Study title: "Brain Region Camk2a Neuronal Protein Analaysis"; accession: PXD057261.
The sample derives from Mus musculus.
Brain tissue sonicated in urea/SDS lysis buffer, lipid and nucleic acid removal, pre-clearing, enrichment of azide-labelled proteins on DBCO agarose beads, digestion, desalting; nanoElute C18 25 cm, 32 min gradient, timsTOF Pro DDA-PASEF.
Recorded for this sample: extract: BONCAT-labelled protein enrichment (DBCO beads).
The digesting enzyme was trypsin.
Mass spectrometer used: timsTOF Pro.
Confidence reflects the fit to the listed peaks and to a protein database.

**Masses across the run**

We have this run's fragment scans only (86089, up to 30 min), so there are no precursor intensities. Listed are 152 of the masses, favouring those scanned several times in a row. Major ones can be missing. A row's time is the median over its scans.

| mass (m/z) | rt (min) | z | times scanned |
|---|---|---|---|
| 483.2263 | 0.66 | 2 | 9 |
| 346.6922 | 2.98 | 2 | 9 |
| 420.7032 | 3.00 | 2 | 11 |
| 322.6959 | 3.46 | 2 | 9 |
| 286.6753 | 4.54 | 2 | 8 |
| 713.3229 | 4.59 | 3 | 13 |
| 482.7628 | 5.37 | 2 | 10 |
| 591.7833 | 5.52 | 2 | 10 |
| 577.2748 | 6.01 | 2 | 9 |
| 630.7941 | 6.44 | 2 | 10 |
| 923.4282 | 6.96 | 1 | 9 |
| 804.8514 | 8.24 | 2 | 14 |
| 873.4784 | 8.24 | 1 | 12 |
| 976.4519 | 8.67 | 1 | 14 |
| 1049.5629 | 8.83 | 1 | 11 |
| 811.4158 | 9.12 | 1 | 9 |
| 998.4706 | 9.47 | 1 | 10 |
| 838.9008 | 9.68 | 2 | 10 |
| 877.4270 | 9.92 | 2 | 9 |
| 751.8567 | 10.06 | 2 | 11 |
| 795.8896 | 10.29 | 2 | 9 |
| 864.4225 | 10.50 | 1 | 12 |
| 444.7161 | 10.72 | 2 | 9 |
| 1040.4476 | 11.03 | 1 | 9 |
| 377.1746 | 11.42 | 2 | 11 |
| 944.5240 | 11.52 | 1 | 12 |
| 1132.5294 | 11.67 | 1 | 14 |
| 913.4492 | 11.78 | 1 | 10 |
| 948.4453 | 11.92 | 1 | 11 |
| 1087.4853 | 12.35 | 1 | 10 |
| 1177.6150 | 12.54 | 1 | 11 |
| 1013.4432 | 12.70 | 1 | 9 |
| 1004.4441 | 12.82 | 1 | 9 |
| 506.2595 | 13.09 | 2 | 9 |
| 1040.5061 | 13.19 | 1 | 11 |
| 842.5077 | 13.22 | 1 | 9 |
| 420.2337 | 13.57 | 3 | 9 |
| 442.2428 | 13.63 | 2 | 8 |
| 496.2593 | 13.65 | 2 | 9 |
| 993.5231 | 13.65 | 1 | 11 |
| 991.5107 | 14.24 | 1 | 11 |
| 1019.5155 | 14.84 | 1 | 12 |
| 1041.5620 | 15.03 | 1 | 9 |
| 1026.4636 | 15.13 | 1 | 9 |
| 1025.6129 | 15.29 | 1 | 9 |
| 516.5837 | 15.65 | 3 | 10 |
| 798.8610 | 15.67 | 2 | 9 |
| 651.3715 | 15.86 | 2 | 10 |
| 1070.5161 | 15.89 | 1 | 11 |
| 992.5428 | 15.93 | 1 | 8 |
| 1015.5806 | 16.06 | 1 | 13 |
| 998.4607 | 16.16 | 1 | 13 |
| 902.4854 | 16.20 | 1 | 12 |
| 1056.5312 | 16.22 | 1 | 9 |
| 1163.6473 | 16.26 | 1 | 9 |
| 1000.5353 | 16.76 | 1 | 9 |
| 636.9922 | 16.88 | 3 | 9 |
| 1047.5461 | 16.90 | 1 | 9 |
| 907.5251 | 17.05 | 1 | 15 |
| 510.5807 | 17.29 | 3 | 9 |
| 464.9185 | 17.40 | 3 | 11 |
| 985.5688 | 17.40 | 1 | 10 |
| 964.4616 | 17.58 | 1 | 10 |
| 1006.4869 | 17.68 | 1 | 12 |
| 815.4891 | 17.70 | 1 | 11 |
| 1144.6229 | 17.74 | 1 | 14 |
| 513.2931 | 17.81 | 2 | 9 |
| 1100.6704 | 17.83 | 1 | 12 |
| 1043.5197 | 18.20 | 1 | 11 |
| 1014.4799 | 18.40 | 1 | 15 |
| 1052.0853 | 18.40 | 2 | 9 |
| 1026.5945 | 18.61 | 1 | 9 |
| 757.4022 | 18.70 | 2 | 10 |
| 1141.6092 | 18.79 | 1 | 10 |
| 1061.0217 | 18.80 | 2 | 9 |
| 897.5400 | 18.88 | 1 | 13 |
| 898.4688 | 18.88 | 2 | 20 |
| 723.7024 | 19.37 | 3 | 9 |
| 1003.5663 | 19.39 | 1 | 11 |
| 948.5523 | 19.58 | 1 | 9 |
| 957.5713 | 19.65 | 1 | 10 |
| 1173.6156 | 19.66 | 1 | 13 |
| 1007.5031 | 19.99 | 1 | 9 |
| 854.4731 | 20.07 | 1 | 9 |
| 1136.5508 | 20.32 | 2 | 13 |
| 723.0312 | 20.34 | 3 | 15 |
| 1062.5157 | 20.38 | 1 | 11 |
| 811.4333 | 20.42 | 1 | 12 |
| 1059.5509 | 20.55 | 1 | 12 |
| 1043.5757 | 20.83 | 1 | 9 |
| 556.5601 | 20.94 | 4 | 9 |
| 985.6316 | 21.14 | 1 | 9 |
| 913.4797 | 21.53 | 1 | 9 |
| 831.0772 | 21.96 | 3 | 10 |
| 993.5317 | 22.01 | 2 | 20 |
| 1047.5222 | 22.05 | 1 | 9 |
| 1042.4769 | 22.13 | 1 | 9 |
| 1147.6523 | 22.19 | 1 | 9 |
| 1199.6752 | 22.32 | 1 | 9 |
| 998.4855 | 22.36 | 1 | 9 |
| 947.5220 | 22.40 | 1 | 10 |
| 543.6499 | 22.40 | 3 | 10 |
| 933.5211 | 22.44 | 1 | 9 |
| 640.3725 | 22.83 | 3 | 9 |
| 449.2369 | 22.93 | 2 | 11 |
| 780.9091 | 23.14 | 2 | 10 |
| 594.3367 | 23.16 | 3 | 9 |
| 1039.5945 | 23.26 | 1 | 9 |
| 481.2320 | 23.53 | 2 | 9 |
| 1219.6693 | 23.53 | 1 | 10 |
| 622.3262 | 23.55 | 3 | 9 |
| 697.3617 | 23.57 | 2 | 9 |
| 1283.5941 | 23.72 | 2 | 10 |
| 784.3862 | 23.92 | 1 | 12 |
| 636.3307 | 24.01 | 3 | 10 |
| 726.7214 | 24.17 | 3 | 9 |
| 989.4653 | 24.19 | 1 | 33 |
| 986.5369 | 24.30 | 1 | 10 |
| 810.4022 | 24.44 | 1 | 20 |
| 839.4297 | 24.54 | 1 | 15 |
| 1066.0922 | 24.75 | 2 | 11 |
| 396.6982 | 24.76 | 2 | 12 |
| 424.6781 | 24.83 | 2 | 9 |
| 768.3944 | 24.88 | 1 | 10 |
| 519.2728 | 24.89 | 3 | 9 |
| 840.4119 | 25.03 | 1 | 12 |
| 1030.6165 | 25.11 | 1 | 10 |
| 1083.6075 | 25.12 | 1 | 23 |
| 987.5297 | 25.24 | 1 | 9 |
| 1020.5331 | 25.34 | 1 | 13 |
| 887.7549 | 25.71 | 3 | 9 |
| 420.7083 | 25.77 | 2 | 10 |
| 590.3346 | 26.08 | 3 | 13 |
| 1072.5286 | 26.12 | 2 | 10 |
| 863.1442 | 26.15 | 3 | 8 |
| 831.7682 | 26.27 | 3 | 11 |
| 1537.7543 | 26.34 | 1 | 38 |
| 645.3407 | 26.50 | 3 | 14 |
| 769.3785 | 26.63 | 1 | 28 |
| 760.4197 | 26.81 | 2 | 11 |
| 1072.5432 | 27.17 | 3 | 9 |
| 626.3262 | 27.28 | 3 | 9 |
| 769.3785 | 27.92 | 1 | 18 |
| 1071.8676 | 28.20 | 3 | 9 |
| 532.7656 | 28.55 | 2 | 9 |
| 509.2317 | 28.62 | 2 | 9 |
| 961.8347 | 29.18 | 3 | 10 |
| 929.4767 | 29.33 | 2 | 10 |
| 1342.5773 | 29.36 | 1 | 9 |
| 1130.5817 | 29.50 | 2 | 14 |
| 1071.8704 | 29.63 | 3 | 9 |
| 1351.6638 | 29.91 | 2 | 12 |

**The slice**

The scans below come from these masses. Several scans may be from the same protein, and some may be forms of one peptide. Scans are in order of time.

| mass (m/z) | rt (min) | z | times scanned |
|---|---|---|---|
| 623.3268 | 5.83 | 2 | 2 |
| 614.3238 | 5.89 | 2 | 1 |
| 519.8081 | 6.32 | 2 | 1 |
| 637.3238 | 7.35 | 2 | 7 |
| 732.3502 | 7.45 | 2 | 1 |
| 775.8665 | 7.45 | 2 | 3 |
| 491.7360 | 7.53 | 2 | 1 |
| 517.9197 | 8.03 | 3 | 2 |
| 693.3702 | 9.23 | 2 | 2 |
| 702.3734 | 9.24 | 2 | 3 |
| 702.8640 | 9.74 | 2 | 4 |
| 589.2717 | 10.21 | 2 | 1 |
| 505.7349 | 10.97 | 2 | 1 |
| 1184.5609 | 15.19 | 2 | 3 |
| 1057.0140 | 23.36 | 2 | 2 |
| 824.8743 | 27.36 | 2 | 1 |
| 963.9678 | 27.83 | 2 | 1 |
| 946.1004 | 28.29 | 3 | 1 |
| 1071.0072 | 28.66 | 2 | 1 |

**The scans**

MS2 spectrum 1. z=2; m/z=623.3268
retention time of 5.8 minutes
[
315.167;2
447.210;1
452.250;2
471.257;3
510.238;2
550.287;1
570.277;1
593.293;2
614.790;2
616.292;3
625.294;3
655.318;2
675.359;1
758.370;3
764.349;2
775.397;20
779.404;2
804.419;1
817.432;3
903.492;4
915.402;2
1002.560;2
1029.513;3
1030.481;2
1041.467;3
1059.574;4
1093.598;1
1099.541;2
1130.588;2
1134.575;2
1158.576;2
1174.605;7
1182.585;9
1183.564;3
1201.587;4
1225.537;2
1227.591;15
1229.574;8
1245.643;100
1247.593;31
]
Peptide candidates:
1. ADGVKPQTNSTK, probability 99%
Assignments: 452.250 = y8 2+, 471.257 = b5, 550.287 = y5, 758.370 = y7-NH3, 775.397 = y7, 779.404 = b8-H2O, 903.492 = y8, 1002.560 = y9, 1059.574 = y10, 1099.541 = b11, 1174.605 = y11, 1245.643 = precursor

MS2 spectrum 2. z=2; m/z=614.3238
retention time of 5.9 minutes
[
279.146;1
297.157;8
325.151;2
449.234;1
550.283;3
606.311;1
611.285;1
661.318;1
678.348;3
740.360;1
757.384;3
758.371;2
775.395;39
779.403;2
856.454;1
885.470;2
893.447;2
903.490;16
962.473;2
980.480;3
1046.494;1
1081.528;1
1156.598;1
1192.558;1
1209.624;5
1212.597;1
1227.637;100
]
Relative to scan 1, the neutral mass is about 18.01 Da lighter. The peaks in common include scan 1's y5, y7 and y8. Shifted by that mass: scan 1's b11 to 1081.528, y11 to 1156.598.
Peptide candidates:
1. AD(-h2o)GVKPQTNSTK, probability 85%
Assignments: 297.157 = a4, 325.151 = b4, 449.234 = y4, 550.283 = y5, 757.384 = y7-H2O, 758.371 = y7-NH3, 775.395 = y7, 779.403 = b8, 893.447 = b9, 903.490 = y8, 962.473 = b10-H2O, 980.480 = b10, 1081.528 = b11, 1156.598 = y11, 1227.637 = precursor

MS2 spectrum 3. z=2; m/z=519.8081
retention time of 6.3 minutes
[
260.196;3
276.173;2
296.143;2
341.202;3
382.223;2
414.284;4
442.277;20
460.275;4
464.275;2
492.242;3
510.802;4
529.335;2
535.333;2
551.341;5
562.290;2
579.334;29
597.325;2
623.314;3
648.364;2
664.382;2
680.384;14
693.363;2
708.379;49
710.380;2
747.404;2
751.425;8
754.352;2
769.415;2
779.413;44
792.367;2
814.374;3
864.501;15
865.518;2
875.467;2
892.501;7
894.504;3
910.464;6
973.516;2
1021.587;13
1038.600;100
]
Peptide candidates:
1. RITAHEALK, probability 99%
Assignments: 260.196 = y2, 414.284 = a4, 442.277 = b4, 460.275 = y4, 510.802 = precursor-H2O 2+, 551.341 = a5, 579.334 = b5, 597.325 = y5, 680.384 = a6, 708.379 = b6, 769.415 = y7, 779.413 = b7, 864.501 = y8-H2O, 875.467 = b8-NH3, 892.501 = b8, 1038.600 = precursor

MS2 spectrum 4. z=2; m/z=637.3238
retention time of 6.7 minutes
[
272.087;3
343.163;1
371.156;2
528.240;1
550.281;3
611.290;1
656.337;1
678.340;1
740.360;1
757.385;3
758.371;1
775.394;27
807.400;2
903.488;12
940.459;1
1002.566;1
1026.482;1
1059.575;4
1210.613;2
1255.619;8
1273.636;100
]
Against scan 1, this peptide measures about 27.99 Da heavier. Shared peaks include scan 1's y5, y7, y8 and y10.
Peptide candidates:
1. (fo)-ADGVKPQTNSTK, probability 85%
Assignments: 272.087 = b3, 343.163 = a4, 371.156 = b4, 528.240 = int(PQTNS), 550.281 = y5, 678.340 = y6, 757.385 = y7-H2O, 758.371 = y7-NH3, 775.394 = y7, 807.400 = b8-H2O, 903.488 = y8, 1026.482 = b10, 1059.575 = y10, 1273.636 = precursor

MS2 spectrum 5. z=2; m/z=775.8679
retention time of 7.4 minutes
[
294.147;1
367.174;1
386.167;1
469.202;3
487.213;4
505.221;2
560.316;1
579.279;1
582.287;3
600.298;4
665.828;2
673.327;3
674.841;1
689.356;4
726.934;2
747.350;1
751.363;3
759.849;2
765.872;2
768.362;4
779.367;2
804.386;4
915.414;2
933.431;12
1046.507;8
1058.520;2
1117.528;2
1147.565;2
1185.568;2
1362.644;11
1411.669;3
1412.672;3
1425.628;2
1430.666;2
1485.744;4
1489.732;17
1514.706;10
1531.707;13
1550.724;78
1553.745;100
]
Peptide candidates:
1. STNTTIEDEDAKAR, probability 99%
Assignments: 386.167 = b4-H2O, 487.213 = b5-H2O, 505.221 = b5, 560.316 = y5, 600.298 = b6-H2O, 673.327 = y12-NH3 2+, 689.356 = y6, 747.350 = b7, 804.386 = y7, 915.414 = y8-H2O, 933.431 = y8, 1046.507 = y9, 1147.565 = y10, 1362.644 = y12, 1550.724 = precursor

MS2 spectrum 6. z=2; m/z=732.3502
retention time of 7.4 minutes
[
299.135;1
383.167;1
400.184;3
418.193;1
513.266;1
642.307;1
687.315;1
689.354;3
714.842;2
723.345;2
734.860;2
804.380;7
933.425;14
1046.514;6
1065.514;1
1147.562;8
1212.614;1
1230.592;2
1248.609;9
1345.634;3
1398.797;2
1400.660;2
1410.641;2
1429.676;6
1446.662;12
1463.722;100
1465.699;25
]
Compared with scan 5, this peptide measures about 87.04 Da lighter. Recurring here: that scan's y6, y7, y8, y9 and y10. Shifted by that mass: that scan's b5 to 418.193 (b4 here).
Peptide candidates:
1. TNTTIEDEDAKAR, probability 99%
Assignments: 299.135 = b3-H2O, 400.184 = b4-H2O, 418.193 = b4, 513.266 = b5-H2O, 642.307 = b6-H2O, 689.354 = y6, 723.345 = precursor-H2O 2+, 804.380 = y7, 933.425 = y8, 1046.514 = y9, 1147.562 = y10, 1230.592 = y11-H2O, 1248.609 = y11, 1345.634 = y12-NH3

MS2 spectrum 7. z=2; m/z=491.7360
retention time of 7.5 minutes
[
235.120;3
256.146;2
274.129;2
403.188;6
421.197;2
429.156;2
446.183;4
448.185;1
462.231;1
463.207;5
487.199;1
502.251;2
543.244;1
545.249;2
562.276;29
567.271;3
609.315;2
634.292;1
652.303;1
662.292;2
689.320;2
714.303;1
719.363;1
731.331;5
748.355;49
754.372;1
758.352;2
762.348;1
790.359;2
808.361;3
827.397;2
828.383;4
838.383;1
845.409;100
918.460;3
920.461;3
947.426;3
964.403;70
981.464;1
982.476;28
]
Peptide candidates:
1. HPWVC(cam)QR, probability 99%
Assignments: 235.120 = b2, 403.188 = b3-H2O, 421.197 = b3, 446.183 = y3-NH3, 463.207 = y3, 502.251 = b4-H2O, 545.249 = y4-NH3, 562.276 = y4, 662.292 = b5-H2O, 731.331 = y5-NH3, 748.355 = y5, 808.361 = b6, 828.383 = y6-NH3, 845.409 = y6

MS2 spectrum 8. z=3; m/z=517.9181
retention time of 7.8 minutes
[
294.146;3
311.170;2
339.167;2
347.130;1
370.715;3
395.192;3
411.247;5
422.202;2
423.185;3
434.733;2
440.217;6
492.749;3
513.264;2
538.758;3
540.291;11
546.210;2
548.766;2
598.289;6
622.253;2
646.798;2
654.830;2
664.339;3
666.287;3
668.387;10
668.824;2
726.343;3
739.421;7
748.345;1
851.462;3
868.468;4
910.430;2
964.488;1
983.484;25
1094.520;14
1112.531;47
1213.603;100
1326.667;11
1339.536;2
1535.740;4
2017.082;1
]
Peptide candidates: not identified

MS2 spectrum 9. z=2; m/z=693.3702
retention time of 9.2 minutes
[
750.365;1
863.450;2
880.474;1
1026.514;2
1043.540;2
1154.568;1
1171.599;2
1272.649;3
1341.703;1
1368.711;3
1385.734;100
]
Peptide candidates:
1. LTQYID(-h2o)GQGRPR, probability 35%
Assignments: 750.365 = y7-NH3, 863.450 = y8-NH3, 880.474 = y8, 1026.514 = y9-NH3, 1043.540 = y9, 1154.568 = y10-NH3, 1171.599 = y10, 1272.649 = y11, 1385.734 = precursor

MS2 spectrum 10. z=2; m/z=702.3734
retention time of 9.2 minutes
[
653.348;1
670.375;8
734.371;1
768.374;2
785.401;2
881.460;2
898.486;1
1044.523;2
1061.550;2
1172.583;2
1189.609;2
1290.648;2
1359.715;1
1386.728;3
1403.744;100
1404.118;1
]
Peptide candidates:
1. LTQYIDGQGRPR, probability 99%
Assignments: 653.348 = y6-NH3, 670.375 = y6, 734.371 = b6, 768.374 = y7-NH3, 785.401 = y7, 881.460 = y8-NH3, 898.486 = y8, 1044.523 = y9-NH3, 1061.550 = y9, 1172.583 = y10-NH3, 1189.609 = y10, 1290.648 = y11, 1403.744 = precursor

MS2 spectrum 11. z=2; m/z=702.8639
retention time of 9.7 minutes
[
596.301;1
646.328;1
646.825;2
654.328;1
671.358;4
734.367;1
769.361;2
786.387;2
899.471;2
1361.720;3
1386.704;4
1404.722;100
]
Compared with scan 10, the neutral mass is about 0.98 Da heavier. Shared peaks include scan 10's b6. Shifted by that mass: that scan's y6 to 671.358, y7 to 786.387, y8 to 899.471.
Peptide candidates:
1. LTQYIDGQ(deam)GRPR, probability 85%
Assignments: 646.328 = y11 2+, 654.328 = y6-NH3, 671.358 = y6, 734.367 = b6, 769.361 = y7-NH3, 786.387 = y7, 899.471 = y8, 1404.722 = precursor

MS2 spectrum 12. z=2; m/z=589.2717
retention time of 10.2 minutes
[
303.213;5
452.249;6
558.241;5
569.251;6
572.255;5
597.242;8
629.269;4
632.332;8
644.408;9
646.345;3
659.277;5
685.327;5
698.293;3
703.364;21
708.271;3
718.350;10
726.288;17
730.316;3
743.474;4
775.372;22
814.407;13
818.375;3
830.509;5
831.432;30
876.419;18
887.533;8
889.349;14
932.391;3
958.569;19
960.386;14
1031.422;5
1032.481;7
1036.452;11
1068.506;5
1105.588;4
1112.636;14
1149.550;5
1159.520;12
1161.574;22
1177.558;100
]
Peptide candidates:
1. (fo)-LC(cam)TGHEYAAK, probability 85%
Assignments: 452.249 = y4, 569.251 = a5, 597.242 = b5, 698.293 = a6, 708.271 = b6-H2O, 718.350 = y6, 726.288 = b6, 775.372 = y7, 876.419 = y8, 889.349 = b7, 932.391 = a8, 960.386 = b8, 1031.422 = b9, 1036.452 = y9

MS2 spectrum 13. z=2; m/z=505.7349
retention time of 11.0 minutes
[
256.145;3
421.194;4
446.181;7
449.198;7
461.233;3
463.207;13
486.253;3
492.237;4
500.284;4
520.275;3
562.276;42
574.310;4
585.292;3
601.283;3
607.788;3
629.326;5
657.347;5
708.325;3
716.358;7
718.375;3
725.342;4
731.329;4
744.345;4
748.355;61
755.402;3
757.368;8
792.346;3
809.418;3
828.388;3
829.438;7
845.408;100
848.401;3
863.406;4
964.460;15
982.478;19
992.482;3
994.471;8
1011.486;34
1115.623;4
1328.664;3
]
Relative to scan 7, the neutral mass is about 28.00 Da heavier. The peaks in common include scan 7's y3, y4, y5 and y6.
Peptide candidates:
1. (fo)-HPWVC(cam)QR, probability 90%
Assignments: 421.194 = a3, 446.181 = y3-NH3, 463.207 = y3, 562.276 = y4, 731.329 = y5-NH3, 748.355 = y5, 828.388 = y6-NH3, 845.408 = y6

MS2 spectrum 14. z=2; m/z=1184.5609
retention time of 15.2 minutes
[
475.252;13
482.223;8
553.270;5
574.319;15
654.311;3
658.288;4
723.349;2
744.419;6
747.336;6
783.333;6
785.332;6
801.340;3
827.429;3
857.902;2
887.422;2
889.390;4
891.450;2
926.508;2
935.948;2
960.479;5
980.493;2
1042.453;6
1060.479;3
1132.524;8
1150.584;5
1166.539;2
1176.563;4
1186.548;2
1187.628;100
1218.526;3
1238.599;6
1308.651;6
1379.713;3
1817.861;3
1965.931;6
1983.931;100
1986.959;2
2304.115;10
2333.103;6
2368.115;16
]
Peptide candidates:
1. (pyro)-QTTAPATM(ox)STAASGTTM(ox)GLVEQAK, probability 90%
Assignments: 475.252 = y4, 482.223 = b5, 553.270 = b6, 574.319 = y5, 654.311 = b7, 744.419 = y7, 783.333 = b8-H2O, 801.340 = b8, 857.902 = y17 2+, 891.450 = y8, 1042.453 = b11-H2O, 1060.479 = b11, 1150.584 = y11, 1218.526 = b13, 1308.651 = y13, 1965.931 = y20-H2O, 1983.931 = y20

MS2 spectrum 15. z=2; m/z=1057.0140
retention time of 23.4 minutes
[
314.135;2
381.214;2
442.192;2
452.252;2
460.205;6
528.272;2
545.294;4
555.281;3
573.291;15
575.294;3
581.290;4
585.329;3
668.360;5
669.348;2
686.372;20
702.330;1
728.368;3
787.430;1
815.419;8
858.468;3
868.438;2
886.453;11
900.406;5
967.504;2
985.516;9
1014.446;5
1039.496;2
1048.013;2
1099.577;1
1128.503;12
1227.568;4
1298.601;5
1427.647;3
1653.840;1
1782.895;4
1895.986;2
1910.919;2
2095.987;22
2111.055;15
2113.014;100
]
Peptide candidates:
1. TTEQLIEAVNNGDFEAYAK, probability 99%
Assignments: 314.135 = b3-H2O, 381.214 = y3, 442.192 = b4-H2O, 452.252 = y4, 460.205 = b4, 545.294 = a5, 555.281 = b5-H2O, 573.291 = b5, 581.290 = y5, 668.360 = b6-H2O, 669.348 = b6-NH3, 686.372 = b6, 728.368 = y6, 815.419 = b7, 868.438 = b8-H2O, 886.453 = b8, 900.406 = y8, 967.504 = b9-H2O, 985.516 = b9, 1014.446 = y9, 1048.013 = precursor-H2O 2+, 1099.577 = b10, 1128.503 = y10, 1227.568 = y11, 1298.601 = y12, 1427.647 = y13, 1653.840 = y15, 1910.919 = y17, 2113.014 = precursor

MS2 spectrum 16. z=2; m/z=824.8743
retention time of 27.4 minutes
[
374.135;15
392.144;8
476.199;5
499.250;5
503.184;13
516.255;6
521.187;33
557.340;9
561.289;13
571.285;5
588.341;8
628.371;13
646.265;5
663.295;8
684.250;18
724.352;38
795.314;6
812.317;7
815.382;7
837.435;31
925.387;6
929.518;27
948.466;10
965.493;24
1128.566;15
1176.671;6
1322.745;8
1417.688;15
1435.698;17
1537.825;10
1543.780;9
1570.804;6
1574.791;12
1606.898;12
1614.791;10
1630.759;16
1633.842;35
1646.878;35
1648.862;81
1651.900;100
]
Peptide candidates:
1. (fo)-FTDEYQLYEDIGK, probability 85%
Assignments: 374.135 = b3-H2O, 392.144 = b3, 503.184 = b4-H2O, 521.187 = b4, 561.289 = y5, 684.250 = b5, 724.352 = y6, 812.317 = b6, 837.435 = y7, 925.387 = b7, 948.466 = y8-NH3, 965.493 = y8, 1128.566 = y9

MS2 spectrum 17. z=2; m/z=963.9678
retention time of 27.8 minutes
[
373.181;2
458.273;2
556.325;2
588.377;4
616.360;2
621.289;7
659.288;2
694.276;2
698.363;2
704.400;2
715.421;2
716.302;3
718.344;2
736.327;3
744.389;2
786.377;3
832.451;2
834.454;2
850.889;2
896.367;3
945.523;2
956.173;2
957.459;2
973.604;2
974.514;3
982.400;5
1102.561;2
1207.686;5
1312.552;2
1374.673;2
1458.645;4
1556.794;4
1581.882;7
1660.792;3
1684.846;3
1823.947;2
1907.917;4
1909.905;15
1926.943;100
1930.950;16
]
Peptide candidates:
1. LLELFTDLSC(cam)NPETM(ox)K, probability 90%
Assignments: 588.377 = a5, 616.360 = b5, 621.289 = y5, 832.451 = b7, 850.889 = y14 2+, 945.523 = b8, 982.400 = y8, 1458.645 = y12

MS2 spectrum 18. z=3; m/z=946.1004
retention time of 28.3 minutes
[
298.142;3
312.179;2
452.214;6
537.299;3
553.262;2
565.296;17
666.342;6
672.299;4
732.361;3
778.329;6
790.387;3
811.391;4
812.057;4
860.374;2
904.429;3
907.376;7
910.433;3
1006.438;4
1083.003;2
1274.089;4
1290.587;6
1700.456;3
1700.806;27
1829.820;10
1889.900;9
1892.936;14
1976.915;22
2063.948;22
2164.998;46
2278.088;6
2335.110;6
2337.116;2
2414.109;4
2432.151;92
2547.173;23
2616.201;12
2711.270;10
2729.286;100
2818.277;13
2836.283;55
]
Peptide candidates: unknown

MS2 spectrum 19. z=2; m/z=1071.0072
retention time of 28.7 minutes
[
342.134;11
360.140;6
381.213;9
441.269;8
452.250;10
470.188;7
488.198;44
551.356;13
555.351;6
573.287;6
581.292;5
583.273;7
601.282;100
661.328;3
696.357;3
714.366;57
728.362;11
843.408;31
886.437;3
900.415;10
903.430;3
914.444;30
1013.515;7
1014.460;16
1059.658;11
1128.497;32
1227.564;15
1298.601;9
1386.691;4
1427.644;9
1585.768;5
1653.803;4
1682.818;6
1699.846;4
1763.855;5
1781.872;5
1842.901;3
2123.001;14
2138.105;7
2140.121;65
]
Compared with scan 15, this peptide measures about 27.99 Da heavier. Shared peaks include that scan's y4, y5, y6, y8, y9, y10, y11 and y13. Moved by the same mass: that scan's b4 to 488.198, b5 to 601.282, b6 to 714.366, b7 to 843.408, b8 to 914.444.
Peptide candidates:
1. (fo)-TTEQLIEAVNNGDFEAYAK, probability 90%
Assignments: 360.140 = b3, 381.213 = y3, 452.250 = y4, 470.188 = b4-H2O, 488.198 = b4, 573.287 = a5, 581.292 = y5, 583.273 = b5-H2O, 601.282 = b5, 696.357 = b6-H2O, 714.366 = b6, 728.362 = y6, 843.408 = b7, 900.415 = y8, 914.444 = b8, 1013.515 = b9, 1014.460 = y9, 1128.497 = y10, 1227.564 = y11, 1427.644 = y13, 1653.803 = y15, 1763.855 = y16-H2O, 1781.872 = y16

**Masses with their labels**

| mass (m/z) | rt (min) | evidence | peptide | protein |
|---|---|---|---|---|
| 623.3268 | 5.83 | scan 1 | ADGVKPQTNSTK | Camk2b |
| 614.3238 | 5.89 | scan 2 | AD(-h2o)GVKPQTNSTK | Camk2b |
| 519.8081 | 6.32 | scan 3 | RITAHEALK | Camk2b |
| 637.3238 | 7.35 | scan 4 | (fo)-ADGVKPQTNSTK | Camk2b |
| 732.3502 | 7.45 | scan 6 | TNTTIEDEDAKAR | Camk2b |
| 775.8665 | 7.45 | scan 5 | STNTTIEDEDAKAR | Camk2b |
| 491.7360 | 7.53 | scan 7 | HPWVC(cam)QR | Camk2b (or a close relative) |
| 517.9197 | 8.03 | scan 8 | unknown | - |
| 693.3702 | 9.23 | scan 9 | LTQYID(-h2o)GQGRPR (only a guess) | Camk2b (or a close relative), if the peptide is right |
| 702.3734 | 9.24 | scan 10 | LTQYIDGQGRPR | Camk2b (or a close relative) |
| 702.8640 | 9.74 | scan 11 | LTQYIDGQ(deam)GRPR | Camk2b (or a close relative) |
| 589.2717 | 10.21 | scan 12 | (fo)-LC(cam)TGHEYAAK | Camk2b |
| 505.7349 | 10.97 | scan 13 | (fo)-HPWVC(cam)QR | Camk2b (or a close relative) |
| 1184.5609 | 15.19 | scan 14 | (pyro)-QTTAPATM(ox)STAASGTTM(ox)GLVEQAK | Camk2b |
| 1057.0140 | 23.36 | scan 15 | TTEQLIEAVNNGDFEAYAK | Camk2b |
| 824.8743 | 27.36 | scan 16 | (fo)-FTDEYQLYEDIGK | Camk2b |
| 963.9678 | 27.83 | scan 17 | LLELFTDLSC(cam)NPETM(ox)K | Brox |
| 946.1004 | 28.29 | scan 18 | unknown | - |
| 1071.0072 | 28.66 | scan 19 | (fo)-TTEQLIEAVNNGDFEAYAK | Camk2b |

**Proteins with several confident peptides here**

- Scans 1, 2, 3, 4, 5, 6, 7, 10, 11, 12, 13, 14, 15, 16 and 19: 10 peptides of Calcium/calmodulin-dependent protein kinase type II subunit beta (Camk2b, P28652). These scans cover residues 10-22, 34-43, 260-275, 319-342, 349-360, 397-410, 417-435 and 498-509 of its 542 residues. 2 of the peptides could also come from a close relative. Scan 9 may belong here too.